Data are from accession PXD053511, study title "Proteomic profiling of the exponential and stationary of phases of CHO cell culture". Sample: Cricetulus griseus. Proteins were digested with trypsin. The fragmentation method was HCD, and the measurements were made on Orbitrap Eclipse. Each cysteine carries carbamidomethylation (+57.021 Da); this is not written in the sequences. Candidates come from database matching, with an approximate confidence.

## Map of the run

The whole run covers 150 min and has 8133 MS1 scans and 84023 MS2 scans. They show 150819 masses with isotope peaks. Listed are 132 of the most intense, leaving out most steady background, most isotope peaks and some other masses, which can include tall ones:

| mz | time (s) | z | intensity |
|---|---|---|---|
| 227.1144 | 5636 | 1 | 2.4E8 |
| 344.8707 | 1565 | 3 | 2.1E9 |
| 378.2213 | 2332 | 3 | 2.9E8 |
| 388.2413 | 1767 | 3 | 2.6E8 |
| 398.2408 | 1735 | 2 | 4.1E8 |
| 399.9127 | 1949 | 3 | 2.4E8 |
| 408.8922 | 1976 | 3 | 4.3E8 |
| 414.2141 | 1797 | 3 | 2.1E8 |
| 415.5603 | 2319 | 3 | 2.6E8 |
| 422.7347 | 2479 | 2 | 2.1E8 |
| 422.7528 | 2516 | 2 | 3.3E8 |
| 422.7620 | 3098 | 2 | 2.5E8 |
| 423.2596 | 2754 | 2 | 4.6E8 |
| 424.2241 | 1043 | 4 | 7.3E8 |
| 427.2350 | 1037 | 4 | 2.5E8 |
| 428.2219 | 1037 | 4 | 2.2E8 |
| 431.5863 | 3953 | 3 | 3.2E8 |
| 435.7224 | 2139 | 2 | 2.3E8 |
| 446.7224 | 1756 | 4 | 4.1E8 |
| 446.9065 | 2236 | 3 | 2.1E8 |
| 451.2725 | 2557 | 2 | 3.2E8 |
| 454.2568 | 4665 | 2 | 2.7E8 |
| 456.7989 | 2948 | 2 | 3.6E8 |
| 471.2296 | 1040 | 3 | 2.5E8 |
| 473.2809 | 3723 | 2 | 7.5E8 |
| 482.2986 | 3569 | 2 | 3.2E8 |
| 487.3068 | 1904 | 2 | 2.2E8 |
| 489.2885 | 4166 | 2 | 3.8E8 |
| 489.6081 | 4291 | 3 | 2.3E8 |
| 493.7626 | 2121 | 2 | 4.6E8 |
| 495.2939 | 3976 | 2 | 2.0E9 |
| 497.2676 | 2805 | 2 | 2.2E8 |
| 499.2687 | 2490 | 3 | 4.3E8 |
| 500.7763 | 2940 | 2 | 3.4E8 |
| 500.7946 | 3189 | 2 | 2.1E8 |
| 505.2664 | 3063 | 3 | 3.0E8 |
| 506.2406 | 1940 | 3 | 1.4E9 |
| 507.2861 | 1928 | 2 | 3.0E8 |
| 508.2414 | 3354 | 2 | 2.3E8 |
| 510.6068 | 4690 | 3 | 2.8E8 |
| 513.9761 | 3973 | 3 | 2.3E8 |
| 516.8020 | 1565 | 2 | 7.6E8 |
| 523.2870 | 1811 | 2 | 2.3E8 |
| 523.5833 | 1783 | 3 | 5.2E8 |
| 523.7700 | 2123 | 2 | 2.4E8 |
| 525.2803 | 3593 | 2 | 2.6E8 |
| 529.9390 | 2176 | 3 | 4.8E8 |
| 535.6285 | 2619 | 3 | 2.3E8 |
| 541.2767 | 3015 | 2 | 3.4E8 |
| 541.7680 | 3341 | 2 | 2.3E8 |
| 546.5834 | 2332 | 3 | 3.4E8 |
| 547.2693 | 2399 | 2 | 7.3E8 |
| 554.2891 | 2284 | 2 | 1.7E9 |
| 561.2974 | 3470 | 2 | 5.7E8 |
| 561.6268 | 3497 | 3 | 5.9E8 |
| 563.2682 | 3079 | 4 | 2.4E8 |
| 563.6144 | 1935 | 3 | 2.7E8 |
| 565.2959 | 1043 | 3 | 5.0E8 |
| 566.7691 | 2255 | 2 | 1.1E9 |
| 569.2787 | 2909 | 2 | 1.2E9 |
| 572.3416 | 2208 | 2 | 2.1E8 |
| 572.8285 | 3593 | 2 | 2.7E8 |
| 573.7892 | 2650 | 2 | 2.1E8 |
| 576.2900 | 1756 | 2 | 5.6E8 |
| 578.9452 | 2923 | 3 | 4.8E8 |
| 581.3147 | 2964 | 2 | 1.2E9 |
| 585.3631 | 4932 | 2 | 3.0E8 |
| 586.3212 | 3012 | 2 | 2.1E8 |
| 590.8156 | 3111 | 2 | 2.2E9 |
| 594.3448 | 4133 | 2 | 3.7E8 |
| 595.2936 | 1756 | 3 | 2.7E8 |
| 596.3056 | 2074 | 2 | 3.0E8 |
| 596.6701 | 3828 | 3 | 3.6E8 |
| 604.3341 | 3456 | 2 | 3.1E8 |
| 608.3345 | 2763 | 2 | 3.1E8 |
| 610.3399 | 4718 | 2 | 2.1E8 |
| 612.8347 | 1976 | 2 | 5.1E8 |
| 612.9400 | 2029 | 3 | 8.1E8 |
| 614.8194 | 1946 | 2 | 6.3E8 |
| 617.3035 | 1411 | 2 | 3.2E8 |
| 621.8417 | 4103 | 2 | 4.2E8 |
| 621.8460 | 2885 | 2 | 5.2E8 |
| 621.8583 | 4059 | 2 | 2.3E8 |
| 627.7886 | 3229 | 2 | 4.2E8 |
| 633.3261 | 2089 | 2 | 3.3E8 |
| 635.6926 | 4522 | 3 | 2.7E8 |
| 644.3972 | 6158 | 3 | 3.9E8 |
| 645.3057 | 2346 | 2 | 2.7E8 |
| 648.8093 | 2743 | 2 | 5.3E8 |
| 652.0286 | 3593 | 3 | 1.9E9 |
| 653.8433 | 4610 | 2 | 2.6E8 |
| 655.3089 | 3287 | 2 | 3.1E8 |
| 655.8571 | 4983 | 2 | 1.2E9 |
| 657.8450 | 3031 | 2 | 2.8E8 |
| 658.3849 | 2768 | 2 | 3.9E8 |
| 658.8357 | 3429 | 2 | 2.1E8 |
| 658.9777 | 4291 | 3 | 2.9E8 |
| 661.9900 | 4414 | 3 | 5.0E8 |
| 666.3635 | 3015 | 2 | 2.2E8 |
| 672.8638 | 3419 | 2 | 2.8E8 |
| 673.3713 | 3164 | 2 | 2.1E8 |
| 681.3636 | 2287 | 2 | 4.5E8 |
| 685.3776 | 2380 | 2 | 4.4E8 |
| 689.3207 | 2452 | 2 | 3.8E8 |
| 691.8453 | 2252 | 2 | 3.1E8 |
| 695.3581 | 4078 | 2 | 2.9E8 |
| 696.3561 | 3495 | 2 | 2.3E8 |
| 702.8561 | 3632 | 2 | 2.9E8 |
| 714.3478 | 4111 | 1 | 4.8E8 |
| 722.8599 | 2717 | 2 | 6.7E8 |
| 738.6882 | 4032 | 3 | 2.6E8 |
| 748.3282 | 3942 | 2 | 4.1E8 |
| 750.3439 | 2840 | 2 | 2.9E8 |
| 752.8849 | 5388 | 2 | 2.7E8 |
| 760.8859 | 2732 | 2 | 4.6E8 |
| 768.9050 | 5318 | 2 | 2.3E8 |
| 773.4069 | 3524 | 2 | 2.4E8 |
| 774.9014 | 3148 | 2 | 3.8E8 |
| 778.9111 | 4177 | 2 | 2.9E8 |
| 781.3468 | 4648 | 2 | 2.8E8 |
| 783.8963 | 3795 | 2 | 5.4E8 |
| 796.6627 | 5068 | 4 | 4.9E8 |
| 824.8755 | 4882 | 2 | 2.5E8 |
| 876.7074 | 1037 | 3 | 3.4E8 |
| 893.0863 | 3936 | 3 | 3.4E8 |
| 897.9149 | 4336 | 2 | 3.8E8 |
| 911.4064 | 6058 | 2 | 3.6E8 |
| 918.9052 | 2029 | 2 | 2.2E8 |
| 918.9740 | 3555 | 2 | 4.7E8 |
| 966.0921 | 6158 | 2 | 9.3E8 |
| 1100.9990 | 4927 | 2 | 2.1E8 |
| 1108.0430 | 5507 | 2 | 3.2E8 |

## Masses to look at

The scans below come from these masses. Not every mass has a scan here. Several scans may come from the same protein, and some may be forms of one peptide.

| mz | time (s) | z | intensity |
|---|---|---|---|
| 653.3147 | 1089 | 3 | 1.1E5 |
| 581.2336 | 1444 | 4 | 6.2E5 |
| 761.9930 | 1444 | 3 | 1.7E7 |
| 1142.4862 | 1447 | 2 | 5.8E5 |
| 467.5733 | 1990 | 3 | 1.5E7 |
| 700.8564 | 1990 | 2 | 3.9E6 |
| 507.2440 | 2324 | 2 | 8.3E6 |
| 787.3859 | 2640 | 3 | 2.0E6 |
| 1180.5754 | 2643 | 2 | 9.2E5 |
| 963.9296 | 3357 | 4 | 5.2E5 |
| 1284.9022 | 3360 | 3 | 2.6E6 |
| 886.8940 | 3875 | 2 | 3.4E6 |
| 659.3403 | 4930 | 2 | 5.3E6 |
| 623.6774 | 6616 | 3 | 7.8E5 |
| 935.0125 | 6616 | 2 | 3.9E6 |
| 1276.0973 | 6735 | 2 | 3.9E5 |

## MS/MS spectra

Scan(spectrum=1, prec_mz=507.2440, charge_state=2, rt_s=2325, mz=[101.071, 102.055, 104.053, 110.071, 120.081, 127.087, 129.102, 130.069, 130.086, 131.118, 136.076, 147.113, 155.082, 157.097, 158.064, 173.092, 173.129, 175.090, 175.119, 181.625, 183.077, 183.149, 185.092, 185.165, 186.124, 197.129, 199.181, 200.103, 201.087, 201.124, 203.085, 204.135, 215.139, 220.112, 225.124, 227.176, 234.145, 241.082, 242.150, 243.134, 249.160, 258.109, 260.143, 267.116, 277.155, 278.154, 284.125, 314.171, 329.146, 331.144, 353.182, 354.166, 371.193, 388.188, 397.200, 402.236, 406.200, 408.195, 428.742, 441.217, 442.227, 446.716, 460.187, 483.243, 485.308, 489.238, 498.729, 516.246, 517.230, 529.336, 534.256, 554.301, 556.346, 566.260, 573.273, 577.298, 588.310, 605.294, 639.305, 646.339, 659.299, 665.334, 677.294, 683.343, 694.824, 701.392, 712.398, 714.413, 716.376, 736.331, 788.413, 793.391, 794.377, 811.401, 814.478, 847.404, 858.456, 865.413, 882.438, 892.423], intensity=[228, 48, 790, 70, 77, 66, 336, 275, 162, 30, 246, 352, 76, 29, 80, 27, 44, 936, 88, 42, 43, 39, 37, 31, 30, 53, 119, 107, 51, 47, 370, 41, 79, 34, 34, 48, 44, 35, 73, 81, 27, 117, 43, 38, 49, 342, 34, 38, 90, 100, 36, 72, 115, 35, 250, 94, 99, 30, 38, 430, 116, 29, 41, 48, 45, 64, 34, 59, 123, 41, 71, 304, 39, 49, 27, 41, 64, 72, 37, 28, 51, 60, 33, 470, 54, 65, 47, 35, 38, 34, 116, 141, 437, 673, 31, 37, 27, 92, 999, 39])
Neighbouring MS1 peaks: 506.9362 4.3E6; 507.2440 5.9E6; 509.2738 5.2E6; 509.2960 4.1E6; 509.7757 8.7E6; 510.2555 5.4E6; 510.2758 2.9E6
Annotated peaks: y1 +K 147.113, y2 +M 278.154, y3 +Y 441.217, y4 +L 554.301, y5 +E 683.343, y6 +Q 811.401, y7 +A 882.438, b2 +MA 203.085, b3 +Q 331.144, b4 +E 460.187, b5 +L 573.273, b6 +Y 736.331, y1-H2O 129.102, y1-NH3 130.086, y2-H2O 260.143, y5-H2O 665.334, y6-H2O 793.391, y6-NH3 794.377, y6-H2O²⁺ 397.200, y7-NH3 865.413, a2 175.090, precursor-NH3²⁺ 498.729, int(AQ) 200.103, int(EL-CO) 215.139, int(EL-H2O) 225.124, int(EL) 243.134, int(LY-CO) 249.160, int(QE) 258.109, int(LY) 277.155, int(AQE) 329.146, int(QEL-H2O) 353.182, int(QEL) 371.193, int(ELY-H2O) 388.188, int(ELY) 406.200, int(LYM) 408.195, int(AQEL) 442.227, int(QELY) 534.256, immonium Q 101.071, immonium E 102.055, immonium M 104.053, immonium Y 136.076
Candidate sequences:
1) MAQELYMK (prob. 99%)

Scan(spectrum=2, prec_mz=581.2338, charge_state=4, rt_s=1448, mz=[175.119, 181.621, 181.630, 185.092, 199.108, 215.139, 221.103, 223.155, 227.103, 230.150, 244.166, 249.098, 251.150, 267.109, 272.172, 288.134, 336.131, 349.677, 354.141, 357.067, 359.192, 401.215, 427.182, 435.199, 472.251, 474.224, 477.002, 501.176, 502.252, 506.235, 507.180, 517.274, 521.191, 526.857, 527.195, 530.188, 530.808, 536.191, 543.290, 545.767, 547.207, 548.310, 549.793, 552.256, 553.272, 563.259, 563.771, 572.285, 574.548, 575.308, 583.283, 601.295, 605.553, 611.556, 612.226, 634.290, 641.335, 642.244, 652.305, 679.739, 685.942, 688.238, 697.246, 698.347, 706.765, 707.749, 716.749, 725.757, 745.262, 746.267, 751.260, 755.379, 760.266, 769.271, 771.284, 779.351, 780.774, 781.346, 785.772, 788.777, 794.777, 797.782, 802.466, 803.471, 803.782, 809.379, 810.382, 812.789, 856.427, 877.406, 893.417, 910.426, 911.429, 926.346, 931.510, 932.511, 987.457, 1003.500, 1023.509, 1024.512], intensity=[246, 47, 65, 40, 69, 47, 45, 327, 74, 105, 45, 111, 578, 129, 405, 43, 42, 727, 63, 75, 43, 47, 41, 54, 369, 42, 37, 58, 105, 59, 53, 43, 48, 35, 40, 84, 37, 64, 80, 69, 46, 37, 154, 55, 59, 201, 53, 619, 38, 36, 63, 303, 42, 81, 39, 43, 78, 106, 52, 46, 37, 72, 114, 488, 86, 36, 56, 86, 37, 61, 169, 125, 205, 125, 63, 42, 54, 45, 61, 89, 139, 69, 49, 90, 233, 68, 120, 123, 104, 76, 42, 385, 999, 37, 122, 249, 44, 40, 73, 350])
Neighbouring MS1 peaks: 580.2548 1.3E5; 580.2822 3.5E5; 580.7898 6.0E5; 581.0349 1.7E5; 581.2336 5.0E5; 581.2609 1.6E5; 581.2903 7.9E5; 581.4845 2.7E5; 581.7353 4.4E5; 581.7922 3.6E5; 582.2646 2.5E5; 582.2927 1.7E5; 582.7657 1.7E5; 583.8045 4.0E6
Annotated peaks: y1 +R 175.119, y2 +P 272.172, y3 +E 401.215, y4 +A 472.251, y5 +E 601.295, y6 +P 698.347, y6²⁺ 349.677, y13²⁺ 642.244, y14²⁺ +E 706.765, y15²⁺ +E 771.284, b2 +EH 267.109, b3 +S 354.141, b7 652.305, b8 +E 781.346, b14²⁺ 697.246, b15²⁺ +G 725.757, b16²⁺ +S 769.271, b17²⁺ +S 812.789, y5-H2O 583.283, y9-H2O 911.429, y19-H2O²⁺ 926.346, b2-H2O 249.098, b3-H2O 336.131, b4-H2O 435.199, b5-H2O 506.235, b6-H2O 563.259, b7-H2O 634.290, b14-H2O²⁺ 688.238, b15-H2O²⁺ 716.749, b16-H2O²⁺ 760.266, b17-H2O²⁺ 803.782, int(SP) 185.092, int(PE-CO) 199.108, int(PE) 227.103, int(PEAE) 427.182
Candidate sequences:
1) EHSVAGAEEEGGSDGSSPEAEPR plus a calcium ion in place of two protons (+37.947 Da), site not determined (prob. 90%)

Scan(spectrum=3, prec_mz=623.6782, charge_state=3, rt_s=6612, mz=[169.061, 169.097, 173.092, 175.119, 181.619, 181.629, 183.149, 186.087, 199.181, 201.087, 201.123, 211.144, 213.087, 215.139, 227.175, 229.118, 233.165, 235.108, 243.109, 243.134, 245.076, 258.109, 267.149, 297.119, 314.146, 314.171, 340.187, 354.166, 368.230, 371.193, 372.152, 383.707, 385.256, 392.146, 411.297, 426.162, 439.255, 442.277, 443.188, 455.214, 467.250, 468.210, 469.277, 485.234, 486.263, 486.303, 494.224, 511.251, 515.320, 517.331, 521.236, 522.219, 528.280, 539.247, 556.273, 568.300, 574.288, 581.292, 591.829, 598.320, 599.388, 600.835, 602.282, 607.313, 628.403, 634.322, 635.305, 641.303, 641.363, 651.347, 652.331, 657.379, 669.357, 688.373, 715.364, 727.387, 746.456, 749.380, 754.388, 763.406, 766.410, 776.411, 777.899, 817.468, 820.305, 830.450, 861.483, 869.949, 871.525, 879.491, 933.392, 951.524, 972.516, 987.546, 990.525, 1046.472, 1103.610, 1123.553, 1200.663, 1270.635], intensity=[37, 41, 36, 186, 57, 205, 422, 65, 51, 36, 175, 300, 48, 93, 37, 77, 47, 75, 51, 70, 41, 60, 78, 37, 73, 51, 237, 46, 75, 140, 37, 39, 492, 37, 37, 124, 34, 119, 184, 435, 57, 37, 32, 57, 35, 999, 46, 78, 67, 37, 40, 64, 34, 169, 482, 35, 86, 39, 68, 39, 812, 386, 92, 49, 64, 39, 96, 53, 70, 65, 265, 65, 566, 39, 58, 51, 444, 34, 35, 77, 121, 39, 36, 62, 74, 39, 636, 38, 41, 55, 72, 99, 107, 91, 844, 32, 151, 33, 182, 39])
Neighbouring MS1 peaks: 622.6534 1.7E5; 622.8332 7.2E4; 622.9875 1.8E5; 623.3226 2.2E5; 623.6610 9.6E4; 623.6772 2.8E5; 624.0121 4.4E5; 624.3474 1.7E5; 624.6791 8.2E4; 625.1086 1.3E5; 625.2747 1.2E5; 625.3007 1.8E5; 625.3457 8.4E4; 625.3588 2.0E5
Annotated peaks: y1 +R 175.119, y3 +PL 385.256, y4 +T 486.303, y5 +I 599.388, y6 +F 746.456, y7 +D 861.483, y8 +E 990.525, y9 +I 1103.610, y10 +P 1200.663, y10²⁺ 600.835, y11²⁺ +I 657.379, b2 +AN 186.087, b3 +Q 314.146, b4 +E 443.188, b5 +L 556.273, b6 +I 669.357, b7 +P 766.410, b8 +I 879.491, b10 +ED 1123.553, b11 +F 1270.635, y3-NH3 368.230, y4-NH3 469.277, y8-H2O 972.516, y10-H2O²⁺ 591.829, b2-NH3 169.061, b3-NH3 297.119, b4-NH3 426.162, b5-NH3 539.247, b6-H2O 651.347, b6-NH3 652.331, b7-NH3 749.380, a5 528.280, a6 641.363, int(IP-CO) 183.149, int(LI-CO) 199.181, int(IP) 211.144, int(IT) 215.139, int(LI) 227.175, int(NQ) 243.109, int(EL) 243.134, int(ED) 245.076, int(QE) 258.109, int(PIE) 340.187, int(QEL) 371.193, int(NQE) 372.152, int(EDF) 392.146, int(PIED) 455.214, int(NQEL) 485.234, int(PIEDF) 602.282, int(PIEDFI) 715.364
Candidate sequences:
1) ANQELIPIEDFITPLR (prob. 99%)

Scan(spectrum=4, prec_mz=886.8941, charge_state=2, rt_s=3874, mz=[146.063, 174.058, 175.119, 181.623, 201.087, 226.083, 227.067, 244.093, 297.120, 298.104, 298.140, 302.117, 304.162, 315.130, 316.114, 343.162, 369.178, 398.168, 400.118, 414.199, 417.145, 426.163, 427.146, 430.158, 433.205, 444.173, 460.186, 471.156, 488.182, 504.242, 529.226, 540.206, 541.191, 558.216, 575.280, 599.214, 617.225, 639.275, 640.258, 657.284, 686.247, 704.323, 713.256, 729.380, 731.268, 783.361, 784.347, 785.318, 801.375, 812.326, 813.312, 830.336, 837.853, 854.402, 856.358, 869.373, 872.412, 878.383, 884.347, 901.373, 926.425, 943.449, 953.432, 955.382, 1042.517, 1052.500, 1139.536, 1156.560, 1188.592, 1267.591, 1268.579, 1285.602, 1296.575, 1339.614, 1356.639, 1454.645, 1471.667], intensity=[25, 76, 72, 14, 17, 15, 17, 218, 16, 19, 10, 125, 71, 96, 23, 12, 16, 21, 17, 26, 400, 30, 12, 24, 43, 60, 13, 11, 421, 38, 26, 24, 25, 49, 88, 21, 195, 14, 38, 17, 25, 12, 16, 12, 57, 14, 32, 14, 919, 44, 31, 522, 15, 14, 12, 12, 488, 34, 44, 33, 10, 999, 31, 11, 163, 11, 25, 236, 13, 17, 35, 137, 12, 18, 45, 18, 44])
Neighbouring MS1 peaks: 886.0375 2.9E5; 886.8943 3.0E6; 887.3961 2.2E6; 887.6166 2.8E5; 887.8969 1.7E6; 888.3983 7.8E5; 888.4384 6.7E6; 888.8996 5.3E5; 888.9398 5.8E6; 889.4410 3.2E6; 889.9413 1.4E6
Annotated peaks: y1 +R 175.119, y2 +E 304.162, y3 +E 433.205, y4 +A 504.242, y5 +A 575.280, y6 +E 704.323, y7 +P 801.375, y8 +A 872.412, y9 +A 943.449, y10 +V 1042.517, y11 +N 1156.560, y12 +E 1285.602, y13 +A 1356.639, y14 +D 1471.667, b1 +(ac)-M 174.058, b2 +Q 302.117, b3 +D 417.145, b4 +A 488.182, b5 +E 617.225, b6 +N 731.268, b7 +V 830.336, b8 +A 901.373, y7-H2O 783.361, y7-NH3 784.347, y8-H2O 854.402, y9-NH3 926.425, y11-NH3 1139.536, y12-H2O 1267.591, y12-NH3 1268.579, y13-NH3 1339.614, y14-NH3 1454.645, b3-NH3 400.118, b4-NH3 471.156, b5-H2O 599.214, b6-H2O 713.256, b7-H2O 812.326, b7-NH3 813.312, b8-NH3 884.347, b9-NH3 955.382, a1 146.063, a4 460.186, precursor-NH3²⁺ 878.383, int(AE) 201.087, int(QD) 244.093, int(DAE-H2O) 298.104, int(APE) 298.140, int(QDA) 315.130, int(DAE) 316.114, int(ENV) 343.162, int(AAPE) 369.178, int(AENV) 414.199, int(DAEN) 430.158, int(QDAE) 444.173
Candidate sequences:
1) (ac)-MQDAENVAAPEAAEER (prob. 99%)

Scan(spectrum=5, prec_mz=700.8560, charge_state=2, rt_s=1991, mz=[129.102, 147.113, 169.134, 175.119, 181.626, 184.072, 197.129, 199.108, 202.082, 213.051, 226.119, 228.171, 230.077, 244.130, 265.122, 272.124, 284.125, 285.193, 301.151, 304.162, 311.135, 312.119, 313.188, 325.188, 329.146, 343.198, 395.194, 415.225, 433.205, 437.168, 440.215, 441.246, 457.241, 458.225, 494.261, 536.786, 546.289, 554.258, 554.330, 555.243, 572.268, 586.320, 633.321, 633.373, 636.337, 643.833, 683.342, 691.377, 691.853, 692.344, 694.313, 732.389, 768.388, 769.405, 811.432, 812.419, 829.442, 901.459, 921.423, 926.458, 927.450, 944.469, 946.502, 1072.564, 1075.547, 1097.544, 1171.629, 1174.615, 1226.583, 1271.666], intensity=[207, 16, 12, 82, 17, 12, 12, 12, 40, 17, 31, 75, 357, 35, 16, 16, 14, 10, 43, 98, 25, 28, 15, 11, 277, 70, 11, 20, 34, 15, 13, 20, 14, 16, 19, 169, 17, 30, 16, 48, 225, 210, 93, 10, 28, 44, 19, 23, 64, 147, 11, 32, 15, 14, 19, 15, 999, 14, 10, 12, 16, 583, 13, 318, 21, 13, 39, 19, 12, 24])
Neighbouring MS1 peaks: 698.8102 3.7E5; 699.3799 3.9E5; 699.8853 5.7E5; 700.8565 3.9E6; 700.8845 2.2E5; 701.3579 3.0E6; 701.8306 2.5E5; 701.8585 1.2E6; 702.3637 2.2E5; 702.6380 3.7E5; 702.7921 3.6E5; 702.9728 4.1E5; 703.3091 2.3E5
Annotated peaks: y1 +R 175.119, y2 +E 304.162, y3 +E 433.205, y4 +I 546.289, y5 +S 633.321, y6 +V 732.389, y7 +P 829.442, y7²⁺ 415.225, y8 +D 944.469, y9 +K 1072.564, y9²⁺ 536.786, y10 +V 1171.629, y10²⁺ 586.320, y11²⁺ +D 643.833, b2 +ND 230.077, b3 +V 329.146, b4 +K 457.241, b5 +D 572.268, b7 +PV 768.388, b10 +SIE 1097.544, b11 +E 1226.583, y7-H2O 811.432, y7-NH3 812.419, y8-H2O 926.458, y8-NH3 927.450, b2-NH3 213.051, b3-H2O 311.135, b3-NH3 312.119, b4-NH3 440.215, b5-H2O 554.258, b5-NH3 555.243, a2 202.082, a3 301.151, precursor-H2O²⁺ 691.853, precursor-NH3²⁺ 692.344, int(PV-CO) 169.134, int(PV) 197.129, int(VK) 228.171, int(KD) 244.130, int(DVK) 343.198, int(DVKD) 458.225
Candidate sequences:
1) NDVKDPVSIEER (prob. 99%)

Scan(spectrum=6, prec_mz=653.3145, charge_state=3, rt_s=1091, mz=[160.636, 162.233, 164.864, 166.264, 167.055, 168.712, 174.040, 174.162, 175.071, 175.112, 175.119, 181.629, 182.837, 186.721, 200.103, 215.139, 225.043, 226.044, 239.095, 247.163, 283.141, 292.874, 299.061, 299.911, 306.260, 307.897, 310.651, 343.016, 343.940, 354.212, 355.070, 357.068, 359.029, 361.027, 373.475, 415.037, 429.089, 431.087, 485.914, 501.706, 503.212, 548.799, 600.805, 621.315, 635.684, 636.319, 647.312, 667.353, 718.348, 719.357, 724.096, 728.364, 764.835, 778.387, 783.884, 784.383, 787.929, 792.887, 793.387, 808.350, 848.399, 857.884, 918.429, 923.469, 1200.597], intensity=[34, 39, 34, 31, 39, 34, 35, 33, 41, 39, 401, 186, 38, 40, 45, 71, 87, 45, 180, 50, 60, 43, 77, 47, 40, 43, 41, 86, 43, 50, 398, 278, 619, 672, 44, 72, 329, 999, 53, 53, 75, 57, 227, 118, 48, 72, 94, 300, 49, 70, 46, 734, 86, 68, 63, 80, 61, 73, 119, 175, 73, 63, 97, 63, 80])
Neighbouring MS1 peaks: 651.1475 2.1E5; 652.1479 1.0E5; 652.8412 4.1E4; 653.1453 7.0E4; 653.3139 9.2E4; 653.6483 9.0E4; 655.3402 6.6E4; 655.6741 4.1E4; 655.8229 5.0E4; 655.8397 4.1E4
Annotated peaks: y1 +R 175.119, y6 647.312, y7 +A 718.348, y9 +AE 918.429, y12 +PGK 1200.597, y12²⁺ 600.805, y13²⁺ +A 636.319, y15²⁺ +PS 728.364, y16²⁺ +E 792.887, b2 +SS 175.071, b5 +AQE 503.212, y15-H2O²⁺ 719.357, y16-H2O²⁺ 783.884, y17-NH3²⁺ 848.399, int(APGK) 354.212, y16-H2O²⁺ iso1 784.383, y16²⁺ iso1 793.387
Candidate sequences:
1) SSAQEPSAPGKAEASGEQAR (prob. 90%)

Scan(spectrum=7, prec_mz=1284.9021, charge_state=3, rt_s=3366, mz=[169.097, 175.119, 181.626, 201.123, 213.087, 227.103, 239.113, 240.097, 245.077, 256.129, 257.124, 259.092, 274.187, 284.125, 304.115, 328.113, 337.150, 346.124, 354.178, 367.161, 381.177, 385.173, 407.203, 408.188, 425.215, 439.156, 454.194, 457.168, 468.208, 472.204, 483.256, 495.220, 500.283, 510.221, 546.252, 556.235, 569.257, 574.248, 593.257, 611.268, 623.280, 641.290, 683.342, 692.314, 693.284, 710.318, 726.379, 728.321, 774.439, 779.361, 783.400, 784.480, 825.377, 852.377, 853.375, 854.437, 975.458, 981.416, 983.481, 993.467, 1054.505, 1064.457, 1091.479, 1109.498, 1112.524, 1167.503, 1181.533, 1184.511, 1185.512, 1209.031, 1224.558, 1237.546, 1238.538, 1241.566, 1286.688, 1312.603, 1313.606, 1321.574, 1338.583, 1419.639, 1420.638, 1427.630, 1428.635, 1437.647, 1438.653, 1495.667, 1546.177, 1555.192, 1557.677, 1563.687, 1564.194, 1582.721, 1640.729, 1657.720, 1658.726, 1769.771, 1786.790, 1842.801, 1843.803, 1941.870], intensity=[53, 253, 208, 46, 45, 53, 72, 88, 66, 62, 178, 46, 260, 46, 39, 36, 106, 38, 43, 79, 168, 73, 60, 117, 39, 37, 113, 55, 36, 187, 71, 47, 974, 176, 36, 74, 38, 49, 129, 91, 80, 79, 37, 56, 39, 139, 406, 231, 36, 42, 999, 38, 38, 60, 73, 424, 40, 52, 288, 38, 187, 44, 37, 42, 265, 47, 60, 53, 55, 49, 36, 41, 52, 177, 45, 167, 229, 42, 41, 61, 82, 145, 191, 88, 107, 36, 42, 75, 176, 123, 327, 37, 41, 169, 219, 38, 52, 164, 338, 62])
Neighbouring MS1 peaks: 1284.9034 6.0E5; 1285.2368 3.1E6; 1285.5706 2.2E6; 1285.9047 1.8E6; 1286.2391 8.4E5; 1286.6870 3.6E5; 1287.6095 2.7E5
Annotated peaks: y1 +R 175.119, y2 +V 274.187, y4 +PE 500.283, y6 +PE 726.379, y7 +G 783.400, y8 +A 854.437, y9 +E 983.481, y10 +E 1112.524, y11 +E 1241.566, y12 +A 1312.603, y13 +D 1427.630, y15 +TE 1657.720, y17 +GQ 1842.801, y18 +V 1941.870, b2 +QQ 257.124, b3 +P 354.178, b4 +A 425.215, b6 +SE 641.290, b7 +S 728.321, b8 +P 825.377, b10 +PA 993.467, b13 +DET 1338.583, b14 +V 1437.647, y4-NH3 483.256, b2-H2O 239.113, b2-NH3 240.097, b3-NH3 337.150, b4-H2O 407.203, b4-NH3 408.188, b5-NH3 495.220, b6-H2O 623.280, b7-H2O 710.318, b10-H2O 975.458, b14-H2O 1419.639, b16-H2O 1563.687, int(PA) 169.097, int(TV) 201.123, int(PE) 227.103, int(DE) 245.077, int(PAS) 256.129, int(EE) 259.092, int(PAD) 284.125, int(SES) 304.115, int(DET-H2O) 328.113, int(DET) 346.124, int(PPAD) 381.177, int(PASE) 385.173, int(PASES) 472.204, int(PPADE) 510.221, int(PASESP) 569.257, int(PPADET) 611.268, y12 iso1 1313.606, b14-H2O iso1 1420.638, y13 iso1 1428.635, b14 iso1 1438.653, y15 iso1 1658.726, y17 iso1 1843.803
Candidate sequences:
1) QQPASESPPADETVGSGGSEVGQTEDAEEEAGPEPEVR (prob. 99%)

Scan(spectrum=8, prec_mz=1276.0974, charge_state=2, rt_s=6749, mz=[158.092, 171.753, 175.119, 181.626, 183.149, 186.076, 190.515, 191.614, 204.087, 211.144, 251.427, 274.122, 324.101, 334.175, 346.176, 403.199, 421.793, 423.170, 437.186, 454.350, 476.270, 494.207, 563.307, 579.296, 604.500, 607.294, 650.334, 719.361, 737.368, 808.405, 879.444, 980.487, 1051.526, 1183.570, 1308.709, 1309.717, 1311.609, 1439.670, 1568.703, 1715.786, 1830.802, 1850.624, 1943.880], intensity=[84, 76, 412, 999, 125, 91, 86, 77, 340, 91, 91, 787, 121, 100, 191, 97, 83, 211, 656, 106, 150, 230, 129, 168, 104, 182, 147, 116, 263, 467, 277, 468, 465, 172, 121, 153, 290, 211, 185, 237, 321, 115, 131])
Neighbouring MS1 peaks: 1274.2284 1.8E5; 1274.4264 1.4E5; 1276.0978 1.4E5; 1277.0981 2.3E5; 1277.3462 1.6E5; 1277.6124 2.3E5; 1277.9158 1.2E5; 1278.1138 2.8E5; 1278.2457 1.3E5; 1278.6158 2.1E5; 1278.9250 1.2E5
Annotated peaks: no assignments
Candidate sequences: unknown

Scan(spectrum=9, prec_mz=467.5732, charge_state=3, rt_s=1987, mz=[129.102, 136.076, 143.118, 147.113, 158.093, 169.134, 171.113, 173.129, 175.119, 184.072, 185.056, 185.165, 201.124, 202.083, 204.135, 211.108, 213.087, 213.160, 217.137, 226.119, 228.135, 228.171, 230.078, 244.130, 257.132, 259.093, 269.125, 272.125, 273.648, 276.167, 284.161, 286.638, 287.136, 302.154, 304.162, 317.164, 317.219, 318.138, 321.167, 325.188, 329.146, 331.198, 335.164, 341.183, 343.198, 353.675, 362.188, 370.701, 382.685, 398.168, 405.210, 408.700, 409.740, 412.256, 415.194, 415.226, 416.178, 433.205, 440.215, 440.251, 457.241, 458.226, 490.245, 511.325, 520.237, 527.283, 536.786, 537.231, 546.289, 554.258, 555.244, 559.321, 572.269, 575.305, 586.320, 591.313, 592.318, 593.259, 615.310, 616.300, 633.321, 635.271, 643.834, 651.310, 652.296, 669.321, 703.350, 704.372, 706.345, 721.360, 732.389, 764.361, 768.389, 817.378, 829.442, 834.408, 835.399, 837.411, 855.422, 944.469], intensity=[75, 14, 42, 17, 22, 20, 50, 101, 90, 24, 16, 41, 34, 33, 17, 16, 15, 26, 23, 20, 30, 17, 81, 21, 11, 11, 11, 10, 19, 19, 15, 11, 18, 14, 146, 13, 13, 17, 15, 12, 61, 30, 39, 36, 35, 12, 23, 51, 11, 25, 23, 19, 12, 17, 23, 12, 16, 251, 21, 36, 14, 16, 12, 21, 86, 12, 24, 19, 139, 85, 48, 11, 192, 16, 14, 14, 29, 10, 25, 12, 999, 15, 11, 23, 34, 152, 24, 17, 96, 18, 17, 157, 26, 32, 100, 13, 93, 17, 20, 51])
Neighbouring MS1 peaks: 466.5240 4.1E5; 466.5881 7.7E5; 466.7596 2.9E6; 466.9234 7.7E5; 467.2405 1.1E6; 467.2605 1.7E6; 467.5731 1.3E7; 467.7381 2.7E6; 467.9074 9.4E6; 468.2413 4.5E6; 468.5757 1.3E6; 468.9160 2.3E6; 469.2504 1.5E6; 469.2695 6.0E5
The same neutral mass as scan 5, at another charge and at about the same time. Recurring here: scan 5's y5, y6, y7, y7²⁺, y8, y9²⁺, y10²⁺ and y11²⁺.
Annotated peaks: y1 +R 175.119, y2 +E 304.162, y3 +E 433.205, y4 +I 546.289, y4²⁺ 273.648, y5 +S 633.321, y5²⁺ 317.164, y6 +V 732.389, y7 +P 829.442, y7²⁺ 415.226, y8 +D 944.469, y9²⁺ +K 536.786, y10²⁺ +V 586.320, y11²⁺ +D 643.834, b2 +ND 230.078, b3 +V 329.146, b4 +K 457.241, b5 +D 572.269, b5²⁺ 286.638, b6 +P 669.321, b6²⁺ 335.164, b7 +V 768.389, b8 +S 855.422, y1-NH3 158.093, y2-NH3 287.136, y3-H2O 415.194, y3-NH3 416.178, y5-H2O 615.310, y5-NH3 616.300, b4-NH3 440.215, b5-H2O 554.258, b5-NH3 555.244, b6-H2O 651.310, b6-NH3 652.296, b8-H2O 837.411, a2 202.083, int(SI-CO) 173.129, int(SI) 201.124, int(DP) 213.087, int(VK) 228.171, int(KD) 244.130, int(EE) 259.093, int(PVS) 284.161, int(KDP) 341.183, int(DVK) 343.198, int(VKDP) 440.251, int(DVKD) 458.226
Candidate sequences:
1) NDVKDPVSIEER (prob. 99%)
Likely co-fragmented peptide: VQMEELGK/2 at m/z 467.24, with y1 147.113, y2 204.135, b2 228.135, y3 317.219, y5 575.305, y6 706.345, y7 834.408

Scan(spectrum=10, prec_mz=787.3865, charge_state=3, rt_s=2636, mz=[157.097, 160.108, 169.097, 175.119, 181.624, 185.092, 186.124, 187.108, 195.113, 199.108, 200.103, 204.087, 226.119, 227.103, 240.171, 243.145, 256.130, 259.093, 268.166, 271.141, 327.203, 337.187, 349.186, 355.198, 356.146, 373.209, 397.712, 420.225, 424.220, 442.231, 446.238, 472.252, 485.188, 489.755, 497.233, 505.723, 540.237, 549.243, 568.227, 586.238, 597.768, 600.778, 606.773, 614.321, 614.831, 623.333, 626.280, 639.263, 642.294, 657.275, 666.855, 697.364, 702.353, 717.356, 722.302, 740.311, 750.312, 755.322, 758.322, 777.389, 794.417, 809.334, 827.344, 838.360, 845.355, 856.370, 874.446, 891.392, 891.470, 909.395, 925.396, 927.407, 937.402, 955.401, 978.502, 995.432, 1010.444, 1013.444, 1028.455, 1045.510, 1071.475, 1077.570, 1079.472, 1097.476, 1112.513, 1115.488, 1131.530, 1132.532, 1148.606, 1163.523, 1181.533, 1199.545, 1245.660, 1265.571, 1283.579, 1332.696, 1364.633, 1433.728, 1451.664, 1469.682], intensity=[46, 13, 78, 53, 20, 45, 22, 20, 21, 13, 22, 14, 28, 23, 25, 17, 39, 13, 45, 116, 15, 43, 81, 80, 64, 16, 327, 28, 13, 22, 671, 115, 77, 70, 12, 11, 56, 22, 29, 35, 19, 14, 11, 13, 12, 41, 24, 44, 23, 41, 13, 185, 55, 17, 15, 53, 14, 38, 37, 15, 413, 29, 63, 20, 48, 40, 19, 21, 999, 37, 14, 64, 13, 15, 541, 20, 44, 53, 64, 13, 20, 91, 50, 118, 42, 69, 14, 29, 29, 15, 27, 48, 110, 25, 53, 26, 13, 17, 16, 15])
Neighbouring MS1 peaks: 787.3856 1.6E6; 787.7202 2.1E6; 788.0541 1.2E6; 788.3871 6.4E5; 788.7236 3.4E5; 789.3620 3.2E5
Annotated peaks: y1 +R 175.119, y4 +PAE 472.252, y6 +PQ 697.364, y6²⁺ 349.186, y7 +P 794.417, y7²⁺ 397.712, y8 +P 891.470, y8²⁺ 446.238, y9 +S 978.502, y9²⁺ 489.755, y10 +V 1077.570, y11 +A 1148.606, y12 +P 1245.660, y12²⁺ 623.333, y13 +S 1332.696, y13²⁺ 666.855, y20²⁺ 1045.510, b3 +AAQ 271.141, b5 +PE 497.233, b6 +E 626.280, b7 +E 755.322, b8 +T 856.370, b9 +A 927.407, b10 +T 1028.455, b11 +S 1115.488, b13 +PA 1283.579, b15 +VS 1469.682, y7-NH3 777.389, y8-NH3 874.446, b8-H2O 838.360, b9-H2O 909.395, b10-H2O 1010.444, b11-H2O 1097.476, b13-H2O 1265.571, b14-H2O 1364.633, b15-H2O 1451.664, a3 243.145, int(SP-CO) 157.097, int(PA) 169.097, int(SP) 185.092, int(VS) 187.108, int(PP) 195.113, int(PE-CO) 199.108, int(AQ) 200.103, int(QP) 226.119, int(PE) 227.103, int(SPA) 256.130, int(EE) 259.093, int(PAV) 268.166, int(SPAV) 355.198, int(PEE) 356.146, int(PPPQ) 420.225, int(PEEE) 485.188, int(PEEET) 586.238, int(PEEETA) 657.275
Candidate sequences:
1) AAQPEEETATSPAVSPPPQPAER (prob. 99%)

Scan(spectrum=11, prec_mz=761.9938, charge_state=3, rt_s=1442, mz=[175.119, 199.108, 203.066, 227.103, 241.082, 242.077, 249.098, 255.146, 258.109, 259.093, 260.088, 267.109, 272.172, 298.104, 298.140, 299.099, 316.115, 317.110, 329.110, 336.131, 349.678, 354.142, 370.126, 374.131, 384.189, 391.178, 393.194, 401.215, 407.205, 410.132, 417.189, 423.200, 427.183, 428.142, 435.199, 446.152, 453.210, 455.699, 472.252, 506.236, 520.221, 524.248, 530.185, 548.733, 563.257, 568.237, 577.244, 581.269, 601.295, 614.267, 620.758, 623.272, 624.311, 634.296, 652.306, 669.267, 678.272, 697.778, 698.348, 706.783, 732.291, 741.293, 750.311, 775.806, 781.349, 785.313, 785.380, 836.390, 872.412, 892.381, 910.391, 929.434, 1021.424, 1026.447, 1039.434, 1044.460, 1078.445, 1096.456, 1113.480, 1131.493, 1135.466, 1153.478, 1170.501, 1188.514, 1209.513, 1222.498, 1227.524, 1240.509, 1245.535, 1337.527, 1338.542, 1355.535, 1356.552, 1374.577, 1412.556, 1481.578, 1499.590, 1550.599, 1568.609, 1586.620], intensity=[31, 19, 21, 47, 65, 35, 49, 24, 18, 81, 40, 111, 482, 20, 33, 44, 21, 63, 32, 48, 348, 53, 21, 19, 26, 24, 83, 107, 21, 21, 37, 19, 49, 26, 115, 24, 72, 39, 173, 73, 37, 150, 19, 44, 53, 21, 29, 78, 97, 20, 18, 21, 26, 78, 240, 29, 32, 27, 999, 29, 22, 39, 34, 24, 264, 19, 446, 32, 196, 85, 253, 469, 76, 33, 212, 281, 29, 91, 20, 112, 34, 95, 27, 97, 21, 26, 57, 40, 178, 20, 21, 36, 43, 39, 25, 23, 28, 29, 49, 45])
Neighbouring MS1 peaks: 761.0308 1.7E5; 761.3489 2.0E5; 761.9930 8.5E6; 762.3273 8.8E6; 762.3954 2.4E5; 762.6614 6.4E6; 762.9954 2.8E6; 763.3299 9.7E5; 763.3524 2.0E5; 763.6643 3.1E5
Against scan 2, this peptide measures about 37.95 Da lighter. The peaks in common include that scan's b8, y1, y2, y3, y4, y5, y6 and y6²⁺. Shifted by that mass, divided by the ion's charge: that scan's b14²⁺ to 678.272, b15²⁺ to 706.783, y13²⁺ to 623.272.
Annotated peaks: y1 +R 175.119, y2 +P 272.172, y3 +E 401.215, y4 +A 472.252, y5 +E 601.295, y6 +P 698.348, y6²⁺ 349.678, y7 +S 785.380, y7²⁺ 393.194, y8 +S 872.412, y9 +G 929.434, y10 +D 1044.460, y11 +S 1131.493, y12 +G 1188.514, y13 +G 1245.535, y13²⁺ 623.272, y14 +E 1374.577, b2 +EH 267.109, b3 +S 354.142, b4 +V 453.210, b5 +A 524.248, b6 +G 581.269, b7 +A 652.306, b8 +E 781.349, b8²⁺ 391.178, b9 +E 910.391, b9²⁺ 455.699, b10 +E 1039.434, b10²⁺ 520.221, b11 +G 1096.456, b11²⁺ 548.733, b12 +G 1153.478, b12²⁺ 577.244, b13 +S 1240.509, b13²⁺ 620.758, b14 +D 1355.535, b14²⁺ 678.272, b15 +G 1412.556, b15²⁺ 706.783, b16 +S 1499.590, b17 +S 1586.620, y2-NH3 255.146, y3-NH3 384.189, y10-H2O 1026.447, y11-H2O 1113.480, y12-H2O 1170.501, y13-H2O 1227.524, y13-H2O²⁺ 614.267, b2-H2O 249.098, b3-H2O 336.131, b4-H2O 435.199, b5-H2O 506.236, b6-H2O 563.257, b7-H2O 634.296, b9-H2O 892.381, b10-H2O 1021.424, b11-H2O 1078.445, b12-H2O 1135.466, b12-H2O²⁺ 568.237, b13-H2O 1222.498, b14-H2O 1337.527, b14-H2O²⁺ 669.267, b15-H2O²⁺ 697.778, b16-H2O 1481.578, b16-H2O²⁺ 741.293, b17-H2O 1568.609, a7 624.311, int(PE-CO) 199.108, int(SD) 203.066, int(PE) 227.103, int(EE-H2O) 241.082, int(GSD-H2O) 242.077, int(GAE) 258.109, int(EE) 259.093, int(GSD) 260.088, int(EEG-H2O) 298.104, int(PEA) 298.140, int(EEG) 316.115, int(GGSD) 317.110, int(PEAE) 427.183
Candidate sequences:
1) EHSVAGAEEEGGSDGSSPEAEPR (prob. 99%)

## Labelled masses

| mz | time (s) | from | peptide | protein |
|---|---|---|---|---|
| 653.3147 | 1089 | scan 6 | SSAQEPSAPGKAEASGEQAR | Eif3b |
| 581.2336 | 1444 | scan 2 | EHSVAGAEEEGGSDGSSPEAEPR with a calcium ion in place of two protons (+37.947 Da); the site is not settled | Eif3b |
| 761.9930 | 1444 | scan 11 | EHSVAGAEEEGGSDGSSPEAEPR | Eif3b |
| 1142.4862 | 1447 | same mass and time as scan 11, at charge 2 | EHSVAGAEEEGGSDGSSPEAEPR | Eif3b |
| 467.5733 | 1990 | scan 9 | NDVKDPVSIEER | Eif3b |
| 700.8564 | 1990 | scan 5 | NDVKDPVSIEER | Eif3b |
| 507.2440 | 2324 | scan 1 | MAQELYMK | Eif3b |
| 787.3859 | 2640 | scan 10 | AAQPEEETATSPAVSPPPQPAER | Eif3b |
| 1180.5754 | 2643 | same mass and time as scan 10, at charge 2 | AAQPEEETATSPAVSPPPQPAER | Eif3b |
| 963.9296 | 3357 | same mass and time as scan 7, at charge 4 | QQPASESPPADETVGSGGSEVGQTEDAEEEAGPEPEVR | Eif3b |
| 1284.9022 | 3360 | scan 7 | QQPASESPPADETVGSGGSEVGQTEDAEEEAGPEPEVR | Eif3b |
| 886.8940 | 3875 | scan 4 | (ac)-MQDAENVAAPEAAEER | Eif3b |
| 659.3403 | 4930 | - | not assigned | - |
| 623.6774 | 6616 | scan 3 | ANQELIPIEDFITPLR | Mrpl40 |
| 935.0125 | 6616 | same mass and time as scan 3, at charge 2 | ANQELIPIEDFITPLR | Mrpl40 |
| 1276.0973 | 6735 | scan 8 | not assigned | - |

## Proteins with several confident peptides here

- Scans 1, 2, 4, 5, 6, 7, 9, 10 and 11: 7 peptides of Eukaryotic translation initiation factor 3 subunit B (Eif3b, A0A3L7HQ14). These scans cover residues 1-16, 22-59, 63-128, 308-319 and 750-757 of its 801 residues.